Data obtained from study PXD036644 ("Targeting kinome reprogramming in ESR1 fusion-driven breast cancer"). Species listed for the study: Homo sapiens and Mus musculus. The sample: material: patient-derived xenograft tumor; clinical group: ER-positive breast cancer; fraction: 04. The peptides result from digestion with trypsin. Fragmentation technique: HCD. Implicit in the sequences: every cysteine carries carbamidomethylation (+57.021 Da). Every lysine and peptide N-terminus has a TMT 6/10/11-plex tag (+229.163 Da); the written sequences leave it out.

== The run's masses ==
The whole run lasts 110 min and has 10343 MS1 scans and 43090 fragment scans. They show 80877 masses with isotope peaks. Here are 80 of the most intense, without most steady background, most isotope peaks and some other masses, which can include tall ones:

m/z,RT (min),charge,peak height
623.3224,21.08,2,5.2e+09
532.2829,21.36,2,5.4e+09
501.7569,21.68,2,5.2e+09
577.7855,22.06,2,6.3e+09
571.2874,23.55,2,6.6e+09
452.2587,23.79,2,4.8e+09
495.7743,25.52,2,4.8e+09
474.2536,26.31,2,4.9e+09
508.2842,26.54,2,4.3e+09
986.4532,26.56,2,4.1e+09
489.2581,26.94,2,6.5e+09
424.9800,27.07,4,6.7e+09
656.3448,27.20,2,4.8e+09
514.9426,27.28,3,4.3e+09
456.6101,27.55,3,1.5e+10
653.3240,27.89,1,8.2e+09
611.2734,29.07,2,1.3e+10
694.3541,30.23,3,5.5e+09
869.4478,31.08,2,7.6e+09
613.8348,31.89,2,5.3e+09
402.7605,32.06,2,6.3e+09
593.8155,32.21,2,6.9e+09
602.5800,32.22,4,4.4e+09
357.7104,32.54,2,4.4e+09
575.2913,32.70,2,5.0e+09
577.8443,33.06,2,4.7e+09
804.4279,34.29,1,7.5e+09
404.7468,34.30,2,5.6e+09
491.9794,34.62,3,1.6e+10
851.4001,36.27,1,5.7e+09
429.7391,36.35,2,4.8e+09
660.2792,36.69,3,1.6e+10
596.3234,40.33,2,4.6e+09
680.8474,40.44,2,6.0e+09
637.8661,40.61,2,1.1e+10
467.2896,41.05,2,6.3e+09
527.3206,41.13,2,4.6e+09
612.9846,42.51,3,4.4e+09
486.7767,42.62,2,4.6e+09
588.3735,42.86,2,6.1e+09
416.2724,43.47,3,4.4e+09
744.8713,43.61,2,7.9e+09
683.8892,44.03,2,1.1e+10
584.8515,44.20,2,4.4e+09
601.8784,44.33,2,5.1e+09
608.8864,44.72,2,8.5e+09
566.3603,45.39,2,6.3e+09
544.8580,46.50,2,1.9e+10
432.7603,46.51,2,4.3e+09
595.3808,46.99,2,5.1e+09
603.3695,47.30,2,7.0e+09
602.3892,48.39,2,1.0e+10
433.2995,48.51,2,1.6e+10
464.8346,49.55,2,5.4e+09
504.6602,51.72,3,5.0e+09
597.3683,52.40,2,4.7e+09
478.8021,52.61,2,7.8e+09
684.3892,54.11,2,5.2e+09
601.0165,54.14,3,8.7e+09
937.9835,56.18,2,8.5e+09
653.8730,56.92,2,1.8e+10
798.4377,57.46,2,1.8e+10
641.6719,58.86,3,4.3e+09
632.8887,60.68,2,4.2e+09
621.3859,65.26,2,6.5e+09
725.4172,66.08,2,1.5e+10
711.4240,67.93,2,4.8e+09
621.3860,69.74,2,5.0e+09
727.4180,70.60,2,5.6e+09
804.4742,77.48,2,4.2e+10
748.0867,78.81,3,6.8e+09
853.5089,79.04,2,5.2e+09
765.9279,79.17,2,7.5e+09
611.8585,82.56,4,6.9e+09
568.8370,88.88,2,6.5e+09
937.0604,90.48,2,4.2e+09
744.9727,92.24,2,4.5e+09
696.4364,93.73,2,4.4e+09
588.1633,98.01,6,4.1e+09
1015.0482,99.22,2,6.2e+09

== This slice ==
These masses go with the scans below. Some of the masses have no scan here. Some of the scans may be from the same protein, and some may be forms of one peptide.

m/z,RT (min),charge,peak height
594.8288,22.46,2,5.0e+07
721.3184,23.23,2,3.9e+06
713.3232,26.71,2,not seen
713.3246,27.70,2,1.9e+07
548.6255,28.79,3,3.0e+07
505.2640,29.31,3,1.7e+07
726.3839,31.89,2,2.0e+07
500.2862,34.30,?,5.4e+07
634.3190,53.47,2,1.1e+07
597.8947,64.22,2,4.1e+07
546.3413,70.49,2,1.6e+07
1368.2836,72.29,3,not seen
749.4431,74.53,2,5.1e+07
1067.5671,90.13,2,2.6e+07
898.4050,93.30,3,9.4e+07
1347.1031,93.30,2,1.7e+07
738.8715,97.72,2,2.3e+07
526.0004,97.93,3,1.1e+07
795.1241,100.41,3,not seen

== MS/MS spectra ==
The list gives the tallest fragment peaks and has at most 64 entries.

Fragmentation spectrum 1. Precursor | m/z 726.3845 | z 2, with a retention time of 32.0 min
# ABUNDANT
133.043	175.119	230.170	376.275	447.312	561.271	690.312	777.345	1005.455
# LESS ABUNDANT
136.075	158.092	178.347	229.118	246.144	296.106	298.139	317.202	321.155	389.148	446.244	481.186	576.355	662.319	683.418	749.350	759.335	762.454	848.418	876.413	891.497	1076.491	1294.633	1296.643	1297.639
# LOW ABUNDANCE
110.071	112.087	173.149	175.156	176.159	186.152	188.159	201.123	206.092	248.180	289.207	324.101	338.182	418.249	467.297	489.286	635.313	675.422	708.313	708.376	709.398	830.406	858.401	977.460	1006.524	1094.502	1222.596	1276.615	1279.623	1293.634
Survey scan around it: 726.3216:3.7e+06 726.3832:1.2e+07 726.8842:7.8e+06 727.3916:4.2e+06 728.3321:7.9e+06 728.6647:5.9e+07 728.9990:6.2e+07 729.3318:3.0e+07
Candidate: SEDESVEAK
Estimated confidence: near certain
From: Histone-lysine N-methyltransferase 2B (KMT2B, Q9UMN6, Homo sapiens)
Peak annotations: 230.170 [intact tag], 561.271 [b3], 777.345 [b5], 1005.455 [b7], 376.275 [y1], 447.312 [y2], 690.312 [b4], 576.355 [y3], 876.413 [b6], 848.418 [a6], 749.350 [a5], 229.118 [int VE], 446.244 [b2], 891.497 [y6], 762.454 [y5], 317.202 [b1], 1076.491 [b8], 662.319 [a4], 759.335 [b5-H2O], 418.249 [a2], 289.207 [a1], 675.422 [y4], 977.460 [a7], 858.401 [b6-H2O], 201.123 [int VE-CO], 1006.524 [y7]

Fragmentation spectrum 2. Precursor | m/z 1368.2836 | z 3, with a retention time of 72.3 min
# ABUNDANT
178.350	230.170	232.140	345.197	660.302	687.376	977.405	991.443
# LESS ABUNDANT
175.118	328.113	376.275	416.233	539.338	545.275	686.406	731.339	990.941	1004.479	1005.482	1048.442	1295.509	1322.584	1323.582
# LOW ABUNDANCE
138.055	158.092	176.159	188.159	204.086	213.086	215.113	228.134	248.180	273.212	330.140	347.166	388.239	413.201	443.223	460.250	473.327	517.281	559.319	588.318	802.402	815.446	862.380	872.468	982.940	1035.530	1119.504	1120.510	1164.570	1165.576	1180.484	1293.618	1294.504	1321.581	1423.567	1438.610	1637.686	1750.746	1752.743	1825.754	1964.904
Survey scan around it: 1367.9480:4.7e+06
Candidate: no peptide assigned

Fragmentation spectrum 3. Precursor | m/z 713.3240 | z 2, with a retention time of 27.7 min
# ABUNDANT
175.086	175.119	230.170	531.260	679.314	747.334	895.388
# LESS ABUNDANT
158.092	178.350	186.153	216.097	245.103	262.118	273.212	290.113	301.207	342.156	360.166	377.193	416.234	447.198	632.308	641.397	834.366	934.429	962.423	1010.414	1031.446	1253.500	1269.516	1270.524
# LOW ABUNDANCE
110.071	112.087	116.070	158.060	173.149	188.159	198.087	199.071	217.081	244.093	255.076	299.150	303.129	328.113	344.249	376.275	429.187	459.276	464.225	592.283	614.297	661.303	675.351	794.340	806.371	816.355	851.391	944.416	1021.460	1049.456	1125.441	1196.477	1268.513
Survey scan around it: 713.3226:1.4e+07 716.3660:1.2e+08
Candidate: ADDTDSQSW[+15.9949]R
Estimated confidence: very likely
From: Isoform 8 of Filamin-B (FLNB, O75369-8, Homo sapiens)
Peak annotations: 679.314 [y5], 747.334 [b5], 230.170 [intact tag], 175.119 [y1], 531.260 [b3], 895.388 [y7], 416.234 [b2], 1010.414 [y8], 360.166 [y2-NH3], 158.092 [y1-NH3], 834.366 [b6], 447.198 [y3-NH3], 273.212 [a1], 290.113 [int SW[+15.9949]], 962.423 [b7], 632.308 [b4], 262.118 [int SW[+15.9949]-CO], 301.207 [b1], 377.193 [y2], 1031.446 [b8-H2O], 934.429 [a7], 216.097 [int SQ], 661.303 [y5-H2O], 464.225 [y3], 816.355 [b6-H2O], 806.371 [a6], 794.340 [y6], 112.087 [Imm-R-NH3], 1125.441 [y9], 198.087 [int SQ-H2O], 199.071 [int DT-H2O], 217.081 [int DT], 1049.456 [b8], 1021.460 [a8], 944.416 [b7-H2O], 592.283 [y4], 614.297 [b4-H2O], 303.129 [int SQS]

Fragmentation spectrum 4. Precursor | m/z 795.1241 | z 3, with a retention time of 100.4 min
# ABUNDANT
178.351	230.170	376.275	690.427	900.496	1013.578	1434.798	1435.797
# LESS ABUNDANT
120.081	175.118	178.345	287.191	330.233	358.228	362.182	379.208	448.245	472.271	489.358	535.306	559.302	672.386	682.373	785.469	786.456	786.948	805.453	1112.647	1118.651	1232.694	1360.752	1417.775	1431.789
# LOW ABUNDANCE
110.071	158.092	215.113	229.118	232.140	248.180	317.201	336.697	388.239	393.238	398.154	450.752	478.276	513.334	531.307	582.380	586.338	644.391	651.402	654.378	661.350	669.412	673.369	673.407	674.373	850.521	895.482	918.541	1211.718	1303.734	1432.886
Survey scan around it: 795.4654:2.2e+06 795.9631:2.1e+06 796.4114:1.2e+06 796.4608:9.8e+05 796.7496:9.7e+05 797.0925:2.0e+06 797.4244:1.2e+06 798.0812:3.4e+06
Candidate: ARPPEDLPSEIVDFVLK
Estimated confidence: very likely
From: Histone-lysine N-methyltransferase 2B (KMT2B, Q9UMN6, Homo sapiens)
Peak annotations: 230.170 [intact tag], 376.275 [y1], 120.081 [Imm-F], 448.245 [b6++], 489.358 [y2], 661.350 [b10++], 895.482 [b6], 850.521 [y5], 317.201 [b4-H2O++]

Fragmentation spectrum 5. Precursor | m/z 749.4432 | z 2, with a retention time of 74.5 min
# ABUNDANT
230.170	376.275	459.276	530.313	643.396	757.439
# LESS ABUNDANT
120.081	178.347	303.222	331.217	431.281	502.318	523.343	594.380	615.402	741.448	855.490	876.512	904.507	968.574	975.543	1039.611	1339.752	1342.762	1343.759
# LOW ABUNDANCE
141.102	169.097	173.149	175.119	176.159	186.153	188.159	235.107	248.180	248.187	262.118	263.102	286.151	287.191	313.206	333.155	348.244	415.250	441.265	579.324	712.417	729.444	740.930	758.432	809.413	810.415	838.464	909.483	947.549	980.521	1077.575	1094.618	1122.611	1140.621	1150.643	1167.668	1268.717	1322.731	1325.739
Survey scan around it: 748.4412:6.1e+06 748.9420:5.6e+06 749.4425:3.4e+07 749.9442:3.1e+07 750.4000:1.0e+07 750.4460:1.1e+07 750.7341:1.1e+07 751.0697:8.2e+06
Candidate: TQALNFAFK
Estimated confidence: near certain
From: ADP/ATP translocase 1 (SLC25A4, P12235, Homo sapiens) (or a close relative)
Peak annotations: 230.170 [intact tag], 530.313 [b3], 757.439 [b5], 459.276 [b2], 376.275 [y1], 643.396 [b4], 523.343 [y2], 904.507 [b6], 331.217 [b1], 594.380 [y3], 855.490 [y5], 741.448 [y4], 975.543 [b7], 502.318 [a3], 120.081 [Imm-F], 968.574 [y6], 303.222 [a1], 876.512 [a6], 1039.611 [y7], 431.281 [a2], 615.402 [a4], 740.930 [parent-NH3++], 1122.611 [b8], 729.444 [a5], 1167.668 [y8], 441.265 [b2-H2O], 1150.643 [y8-NH3], 838.464 [y5-NH3], 947.549 [a7], 1094.618 [a8], 333.155 [int NFA], 262.118 [int NF]

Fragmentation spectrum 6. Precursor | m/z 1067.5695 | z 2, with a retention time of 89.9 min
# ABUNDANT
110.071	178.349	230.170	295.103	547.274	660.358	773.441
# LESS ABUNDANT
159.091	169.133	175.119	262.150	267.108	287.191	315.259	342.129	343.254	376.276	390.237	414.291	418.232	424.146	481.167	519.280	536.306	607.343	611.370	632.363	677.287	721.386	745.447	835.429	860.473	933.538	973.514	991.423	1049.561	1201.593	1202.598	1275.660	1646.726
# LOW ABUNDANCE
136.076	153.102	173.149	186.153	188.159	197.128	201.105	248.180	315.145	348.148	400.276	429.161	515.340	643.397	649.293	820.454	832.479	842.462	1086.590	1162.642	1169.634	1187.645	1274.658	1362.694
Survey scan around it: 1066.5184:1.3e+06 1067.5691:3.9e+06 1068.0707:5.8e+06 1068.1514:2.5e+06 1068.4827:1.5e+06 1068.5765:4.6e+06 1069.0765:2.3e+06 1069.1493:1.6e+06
Candidate: GMELLSPEDLVNACK
Estimated confidence: near certain
From: Vacuolar protein-sorting-associated protein 36 (VPS36, Q86VN1, Homo sapiens)
Peak annotations: 230.170 [intact tag], 547.274 [b3], 660.358 [b4], 773.441 [b5], 860.473 [b6], 519.280 [a3], 376.276 [y1], 721.386 [y4], 536.306 [y2], 418.232 [b2], 632.363 [a4], 287.191 [b1], 1202.598 [b9 isotope], 342.129 [int PED], 607.343 [y3], 1201.593 [b9], 1275.660 [y9 isotope], 390.237 [a2], 745.447 [a5], 933.538 [y6], 1274.658 [y9], 842.462 [b6-H2O], 820.454 [y5], 832.479 [a6], 429.161 [int SPED]

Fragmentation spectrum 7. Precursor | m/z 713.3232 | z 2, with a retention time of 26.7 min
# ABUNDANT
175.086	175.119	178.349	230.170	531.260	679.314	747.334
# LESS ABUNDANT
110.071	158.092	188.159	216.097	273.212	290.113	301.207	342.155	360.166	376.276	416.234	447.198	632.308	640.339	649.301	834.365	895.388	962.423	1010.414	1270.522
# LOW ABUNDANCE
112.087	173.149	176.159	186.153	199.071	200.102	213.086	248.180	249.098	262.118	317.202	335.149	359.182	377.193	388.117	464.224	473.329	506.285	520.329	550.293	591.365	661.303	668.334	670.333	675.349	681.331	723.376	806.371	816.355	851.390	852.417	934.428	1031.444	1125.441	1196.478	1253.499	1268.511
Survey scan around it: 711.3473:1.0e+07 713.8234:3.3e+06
Same precursor as scan 3. Recurring here: that scan's b7, y1, y2, y3, y5, y7, y8 and y9.
Candidate: ADDTDSQSW[+15.9949]R
Estimated confidence: very likely
From: Isoform 8 of Filamin-B (FLNB, O75369-8, Homo sapiens)
Peak annotations: 230.170 [intact tag], 175.119 [y1], 679.314 [y5], 747.334 [b5], 531.260 [b3], 416.234 [b2], 895.388 [y7], 158.092 [y1-NH3], 1010.414 [y8], 301.207 [b1], 834.365 [b6], 360.166 [y2-NH3], 447.198 [y3-NH3], 290.113 [int SW[+15.9949]], 273.212 [a1], 216.097 [int SQ], 632.308 [b4], 962.423 [b7], 377.193 [y2], 816.355 [b6-H2O], 262.118 [int SW[+15.9949]-CO], 112.087 [Imm-R-NH3], 661.303 [y5-H2O], 934.428 [a7], 464.224 [y3], 1031.444 [b8-H2O], 806.371 [a6], 359.182 [y2-H2O], 1125.441 [y9]

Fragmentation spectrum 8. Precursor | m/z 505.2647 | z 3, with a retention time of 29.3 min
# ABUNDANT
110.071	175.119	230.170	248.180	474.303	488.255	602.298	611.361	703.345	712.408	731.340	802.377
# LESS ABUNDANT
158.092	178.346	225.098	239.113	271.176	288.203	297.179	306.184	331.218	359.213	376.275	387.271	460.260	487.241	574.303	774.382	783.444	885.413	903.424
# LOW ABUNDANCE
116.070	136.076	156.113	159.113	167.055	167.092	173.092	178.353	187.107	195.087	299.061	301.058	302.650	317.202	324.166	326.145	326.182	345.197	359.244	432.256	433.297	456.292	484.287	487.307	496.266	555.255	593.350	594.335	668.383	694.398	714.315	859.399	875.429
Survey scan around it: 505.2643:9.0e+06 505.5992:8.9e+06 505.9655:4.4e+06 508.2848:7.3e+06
Candidate: EENEATHSVLR
Estimated confidence: near certain
From: Thyroid hormone receptor interactor 11 (Trip11, B2RY51, Mus musculus)
Peak annotations: 474.303 [y4], 731.340 [b4], 110.071 [Imm-H], 602.298 [b3], 175.119 [y1], 230.170 [intact tag], 611.361 [y5], 488.255 [b2], 703.345 [a4], 802.377 [b5], 712.408 [y6], 306.184 [y5++], 359.213 [b1], 271.176 [y2-NH3], 387.271 [y3], 574.303 [a3], 885.413 [b6-H2O], 903.424 [b6], 225.098 [int HS], 158.092 [y1-NH3], 783.444 [y7], 239.113 [int TH], 297.179 [y5-H2O++], 331.218 [a1], 288.203 [y2], 460.260 [a2], 774.382 [a5], 187.107 [int SV], 875.429 [a6], 324.166 [int HSV], 593.350 [y5-H2O], 694.398 [y6-H2O], 159.113 [int SV-CO], 456.292 [y4-H2O], 555.255 [b8-H2O++], 594.335 [y5-NH3], 326.145 [int THS], 714.315 [b4-NH3], 173.092 [int AT]

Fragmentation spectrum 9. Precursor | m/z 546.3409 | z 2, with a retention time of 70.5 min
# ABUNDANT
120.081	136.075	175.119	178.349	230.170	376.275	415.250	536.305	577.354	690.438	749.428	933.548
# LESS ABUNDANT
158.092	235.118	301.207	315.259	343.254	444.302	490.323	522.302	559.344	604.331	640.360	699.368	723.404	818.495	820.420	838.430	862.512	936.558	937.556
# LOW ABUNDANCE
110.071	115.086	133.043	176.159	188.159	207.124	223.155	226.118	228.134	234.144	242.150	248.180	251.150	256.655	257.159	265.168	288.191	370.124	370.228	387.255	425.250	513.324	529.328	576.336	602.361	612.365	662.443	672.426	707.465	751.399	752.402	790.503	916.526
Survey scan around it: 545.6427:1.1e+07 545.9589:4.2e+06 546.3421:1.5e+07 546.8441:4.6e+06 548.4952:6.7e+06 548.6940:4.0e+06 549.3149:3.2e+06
Candidate: IFSLQVR
Estimated confidence: near certain
From: Integrin beta-3 (Itgb3, O54890, Mus musculus)
Peak annotations: 230.170 [intact tag], 175.119 [y1], 120.081 [Imm-F], 577.354 [b3], 749.428 [y6], 690.438 [b4], 818.495 [b5], 343.254 [b1], 315.259 [a1], 490.323 [b2], 158.092 [y1-NH3], 559.344 [b3-H2O], 662.443 [a4], 672.426 [b4-H2O], 257.159 [y2-NH3], 602.361 [y5], 790.503 [a5]

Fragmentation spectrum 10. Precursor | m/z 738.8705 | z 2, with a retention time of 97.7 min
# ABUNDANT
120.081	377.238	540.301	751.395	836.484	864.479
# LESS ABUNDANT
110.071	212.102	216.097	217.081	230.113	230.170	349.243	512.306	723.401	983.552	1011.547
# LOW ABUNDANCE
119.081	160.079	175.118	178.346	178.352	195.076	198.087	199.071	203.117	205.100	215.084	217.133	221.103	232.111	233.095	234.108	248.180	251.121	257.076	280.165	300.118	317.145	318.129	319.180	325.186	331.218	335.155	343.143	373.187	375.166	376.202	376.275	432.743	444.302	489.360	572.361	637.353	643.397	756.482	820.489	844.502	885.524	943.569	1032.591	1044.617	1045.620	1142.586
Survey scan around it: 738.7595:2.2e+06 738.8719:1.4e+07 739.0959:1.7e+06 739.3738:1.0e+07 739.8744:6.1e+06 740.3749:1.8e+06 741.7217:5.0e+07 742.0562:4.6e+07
Candidate: FYPNLFMTQS
Estimated confidence: near certain
From: Vacuolar protein-sorting-associated protein 36 (VPS36, Q86VN1, Homo sapiens)
Peak annotations: 751.395 [b4], 540.301 [b2], 864.479 [b5], 120.081 [Imm-F], 836.484 [a5], 377.238 [b1], 216.097 [y2-H2O], 230.170 [intact tag], 1011.547 [b6], 230.113 [int TQ], 217.081 [y2-NH3], 212.102 [int PN], 512.306 [a2], 983.552 [a6], 723.401 [a4], 349.243 [a1], 234.108 [y2], 325.186 [int PNL], 215.084 [int MT-H2O], 317.145 [y3-H2O], 318.129 [y3-NH3], 233.095 [int MT], 1142.586 [b7], 637.353 [b3], 205.100 [int MT-CO], 375.166 [int YPN], 335.155 [y3]
Probable co-eluting peptide: TLQALEFHTVPFQLLAR (3+, m/z 738.42): 175.118 [y1], 444.302 [b2], 572.361 [b3], 643.397 [b4], 756.482 [b5], 844.502 [y7], 885.524 [b6], 943.569 [y8], 1032.591 [b7], 1044.617 [y9]

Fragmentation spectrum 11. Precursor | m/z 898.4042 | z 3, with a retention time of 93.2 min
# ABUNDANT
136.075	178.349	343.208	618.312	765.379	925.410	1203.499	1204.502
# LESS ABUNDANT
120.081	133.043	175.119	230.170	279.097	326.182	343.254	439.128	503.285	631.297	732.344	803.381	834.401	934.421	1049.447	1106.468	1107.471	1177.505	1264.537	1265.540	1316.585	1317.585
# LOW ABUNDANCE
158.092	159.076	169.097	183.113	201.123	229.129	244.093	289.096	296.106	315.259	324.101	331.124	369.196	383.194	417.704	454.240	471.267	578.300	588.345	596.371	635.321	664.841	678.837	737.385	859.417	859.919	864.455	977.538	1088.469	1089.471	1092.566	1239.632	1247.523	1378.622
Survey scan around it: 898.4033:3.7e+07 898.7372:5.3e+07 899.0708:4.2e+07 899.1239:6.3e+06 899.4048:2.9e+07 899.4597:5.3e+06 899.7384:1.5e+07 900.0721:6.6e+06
Candidate: ICDFCYDLLSAGDMATCQPAR
Estimated confidence: near certain
From: Pleckstrin homology domain-containing family F member 2 (PLEKHF2, Q9H8W4, Homo sapiens)
Peak annotations: 1204.502 [b7 isotope], 1203.499 [b7], 618.312 [b3], 765.379 [b4], 136.075 [Imm-Y], 925.410 [b5], 343.208 [y3], 1107.471 [y10 isotope], 175.119 [y1], 934.421 [y8], 1106.468 [y10], 326.182 [y3-NH3], 1265.540 [y12 isotope], 732.344 [y6], 1264.537 [y12], 133.043 [Imm-C(cam)], 803.381 [y7], 120.081 [Imm-F], 279.097 [int YD], 439.128 [int CYD], 343.254 [b1], 1317.585 [b8 isotope], 230.170 [intact tag], 1177.505 [y11], 631.297 [y5], 1316.585 [b8], 503.285 [b2], 1049.447 [y9], 201.123 [int LS], 471.267 [y4], 737.385 [a4], 1089.471 [b6 isotope], 159.076 [int SA], 296.106 [int CY-CO], 1088.469 [b6], 315.259 [a1], 229.129 [y2-NH3], 331.124 [int SAGD], 158.092 [y1-NH3], 289.096 [int CQ], 454.240 [y4-NH3], 169.097 [int PA], 244.093 [int AGD], 183.113 [int LS-H2O], 1247.523 [y12-NH3], 324.101 [int CY]

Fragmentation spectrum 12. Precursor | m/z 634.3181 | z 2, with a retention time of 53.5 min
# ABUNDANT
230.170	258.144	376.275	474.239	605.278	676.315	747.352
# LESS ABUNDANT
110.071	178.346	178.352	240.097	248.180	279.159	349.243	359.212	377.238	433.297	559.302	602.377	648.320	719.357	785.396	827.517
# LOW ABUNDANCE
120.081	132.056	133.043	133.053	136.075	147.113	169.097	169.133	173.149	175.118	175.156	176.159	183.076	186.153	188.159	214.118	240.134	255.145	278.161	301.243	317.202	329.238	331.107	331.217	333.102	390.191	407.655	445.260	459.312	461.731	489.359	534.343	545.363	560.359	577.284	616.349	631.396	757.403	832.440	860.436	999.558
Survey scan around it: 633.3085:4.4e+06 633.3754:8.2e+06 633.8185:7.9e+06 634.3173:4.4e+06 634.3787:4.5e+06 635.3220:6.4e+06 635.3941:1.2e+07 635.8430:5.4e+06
Candidate: no confident match

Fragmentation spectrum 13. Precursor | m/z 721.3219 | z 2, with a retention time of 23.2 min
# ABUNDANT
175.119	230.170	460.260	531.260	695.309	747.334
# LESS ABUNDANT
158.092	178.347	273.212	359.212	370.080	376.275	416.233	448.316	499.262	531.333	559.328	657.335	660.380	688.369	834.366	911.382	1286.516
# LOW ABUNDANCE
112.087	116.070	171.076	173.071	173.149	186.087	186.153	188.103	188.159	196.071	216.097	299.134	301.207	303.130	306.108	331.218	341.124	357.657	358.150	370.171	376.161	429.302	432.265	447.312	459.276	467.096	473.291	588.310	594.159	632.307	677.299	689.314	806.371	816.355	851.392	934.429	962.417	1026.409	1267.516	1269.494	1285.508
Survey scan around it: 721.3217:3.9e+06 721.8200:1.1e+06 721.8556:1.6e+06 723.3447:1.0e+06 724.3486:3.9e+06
Compared with scan 3, the neutral mass is about 16.00 Da heavier. The peaks in common include that scan's b1, b2, b3, b4, b5, b6, b7 and y1. Shifted by that mass: scan 3's y5 to 695.309, y7 to 911.382, y8 to 1026.409.
Candidate: ADDTDSQSW[+31.9898]R
Estimated confidence: very likely
From: Isoform 8 of Filamin-B (FLNB, O75369-8, Homo sapiens)
Peak annotations: 175.119 [y1], 230.170 [intact tag], 747.334 [b5], 695.309 [y5], 531.260 [b3], 416.233 [b2], 273.212 [a1], 158.092 [y1-NH3], 911.382 [y7], 834.366 [b6], 962.417 [b7], 301.207 [b1], 1026.409 [y8], 632.307 [b4], 216.097 [int SQ], 934.429 [a7], 816.355 [b6-H2O], 188.103 [int SQ-CO], 376.161 [y2-NH3], 806.371 [a6], 112.087 [Imm-R-NH3], 1267.516 [b9], 306.108 [int SW[+31.9898]], 677.299 [y5-H2O], 303.130 [int SQS]

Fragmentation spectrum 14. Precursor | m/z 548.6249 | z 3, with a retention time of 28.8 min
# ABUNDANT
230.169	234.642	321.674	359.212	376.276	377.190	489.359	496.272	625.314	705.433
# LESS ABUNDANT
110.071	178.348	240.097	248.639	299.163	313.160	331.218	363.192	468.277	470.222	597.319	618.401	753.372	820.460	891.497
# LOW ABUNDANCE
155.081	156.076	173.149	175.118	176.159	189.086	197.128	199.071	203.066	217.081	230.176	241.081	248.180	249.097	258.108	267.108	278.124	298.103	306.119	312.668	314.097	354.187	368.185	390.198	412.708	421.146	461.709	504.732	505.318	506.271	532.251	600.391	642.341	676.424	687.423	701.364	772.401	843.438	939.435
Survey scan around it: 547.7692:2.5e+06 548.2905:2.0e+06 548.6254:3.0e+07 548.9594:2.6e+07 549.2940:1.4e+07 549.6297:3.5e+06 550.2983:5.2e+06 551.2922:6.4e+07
Candidate: EHEQADSEIK
Estimated confidence: near certain
From: Thyroid hormone receptor interactor 11 (Trip11, B2RY51, Mus musculus)
Peak annotations: 376.276 [y1], 496.272 [b2], 625.314 [b3], 489.359 [y2], 377.190 [b4++], 359.212 [b1], 230.169 [intact tag], 705.433 [y4], 248.639 [b2++], 313.160 [b3++], 468.277 [a2], 110.071 [Imm-H], 618.401 [y3], 820.460 [y5], 597.319 [a3], 470.222 [b6++], 891.497 [y6], 753.372 [b4], 331.218 [a1], 240.097 [int EQ-H2O], 412.708 [b5++], 600.391 [y3-H2O], 461.709 [b6-NH3++], 368.185 [b4-H2O++], 217.081 [int SE], 939.435 [b6], 504.732 [b7-H2O++], 258.108 [int EQ], 189.086 [int SE-CO], 249.097 [int HE-H2O], 199.071 [int SE-H2O], 203.066 [int DS], 687.423 [y4-H2O], 267.108 [int HE]

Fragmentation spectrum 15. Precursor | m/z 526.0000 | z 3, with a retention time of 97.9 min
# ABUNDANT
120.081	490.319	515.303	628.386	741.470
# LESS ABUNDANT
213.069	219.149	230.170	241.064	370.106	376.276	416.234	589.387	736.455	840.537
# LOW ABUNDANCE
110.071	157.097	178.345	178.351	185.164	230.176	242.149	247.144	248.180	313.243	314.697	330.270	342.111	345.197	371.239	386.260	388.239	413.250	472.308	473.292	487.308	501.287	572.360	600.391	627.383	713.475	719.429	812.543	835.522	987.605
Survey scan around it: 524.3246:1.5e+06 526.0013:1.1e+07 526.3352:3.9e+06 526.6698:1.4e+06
Candidate: DAVLLVFVNK
Estimated confidence: near certain
From: ADP-ribosylation factor 2 (Arf2, Q8BSL7, Mus musculus)
Peak annotations: 628.386 [b4], 741.470 [b5], 490.319 [y2], 515.303 [b3], 120.081 [Imm-F], 589.387 [y3], 736.455 [y4], 230.170 [intact tag], 840.537 [b6], 376.276 [y1], 219.149 [int VF-CO], 416.234 [b2], 473.292 [y2-NH3], 487.308 [a3], 600.391 [a4], 713.475 [a5], 345.197 [b1], 247.144 [int VF], 835.522 [y5], 388.239 [a2], 812.543 [a6], 572.360 [y3-NH3], 987.605 [b7], 472.308 [y2-H2O], 719.429 [y4-NH3]

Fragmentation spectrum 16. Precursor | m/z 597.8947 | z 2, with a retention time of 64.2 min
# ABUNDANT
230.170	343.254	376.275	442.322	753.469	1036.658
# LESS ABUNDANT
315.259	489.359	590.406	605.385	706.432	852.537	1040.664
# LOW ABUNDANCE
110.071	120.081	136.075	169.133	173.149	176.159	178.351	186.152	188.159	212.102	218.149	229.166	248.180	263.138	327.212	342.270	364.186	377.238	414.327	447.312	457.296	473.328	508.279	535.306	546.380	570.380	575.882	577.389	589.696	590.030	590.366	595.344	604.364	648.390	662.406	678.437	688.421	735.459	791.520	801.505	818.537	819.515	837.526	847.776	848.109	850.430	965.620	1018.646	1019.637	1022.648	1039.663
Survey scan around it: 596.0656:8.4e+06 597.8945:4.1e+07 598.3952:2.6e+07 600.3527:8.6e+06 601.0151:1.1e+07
Candidate: not identified

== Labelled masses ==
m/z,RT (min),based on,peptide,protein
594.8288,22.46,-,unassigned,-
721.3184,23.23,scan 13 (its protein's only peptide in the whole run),ADDTDSQSW[+31.9898]R,FLNB (rests on one peptide)
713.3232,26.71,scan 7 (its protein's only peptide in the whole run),ADDTDSQSW[+15.9949]R,FLNB (rests on one peptide)
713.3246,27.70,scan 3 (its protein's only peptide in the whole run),ADDTDSQSW[+15.9949]R,FLNB (rests on one peptide)
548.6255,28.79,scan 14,EHEQADSEIK,Trip11
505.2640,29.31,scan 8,EENEATHSVLR,Trip11
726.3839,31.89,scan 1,SEDESVEAK,KMT2B
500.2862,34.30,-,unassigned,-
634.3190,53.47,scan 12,unassigned,-
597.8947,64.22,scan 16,unassigned,-
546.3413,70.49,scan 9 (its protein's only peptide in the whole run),IFSLQVR,Itgb3 (rests on one peptide)
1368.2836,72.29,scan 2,unassigned,-
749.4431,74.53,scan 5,TQALNFAFK,SLC25A4 (or a close relative)
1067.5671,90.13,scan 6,GMELLSPEDLVNACK,VPS36
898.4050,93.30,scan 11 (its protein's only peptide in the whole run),ICDFCYDLLSAGDMATCQPAR,PLEKHF2 (rests on one peptide)
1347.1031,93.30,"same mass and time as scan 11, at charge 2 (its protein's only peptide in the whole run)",ICDFCYDLLSAGDMATCQPAR,PLEKHF2 (rests on one peptide)
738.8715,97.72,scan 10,FYPNLFMTQS,VPS36
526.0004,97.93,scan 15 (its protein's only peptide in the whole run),DAVLLVFVNK,Arf2 (rests on one peptide)
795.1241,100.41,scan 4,ARPPEDLPSEIVDFVLK,KMT2B

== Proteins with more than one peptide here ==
- Scans 1 and 4: 2 peptides of Histone-lysine N-methyltransferase 2B (KMT2B, Q9UMN6, Homo sapiens). These scans cover residues 844-852 and 2103-2119 of its 2715 residues.
- Scans 6 and 10: 2 peptides of Vacuolar protein-sorting-associated protein 36 (VPS36, Q86VN1, Homo sapiens). These scans cover residues 278-292 and 377-386 of its 386 residues.
- Scans 8 and 14: 2 peptides of Thyroid hormone receptor interactor 11 (Trip11, B2RY51, Mus musculus). These scans cover residues 55-65 and 1384-1393 of its 1976 residues.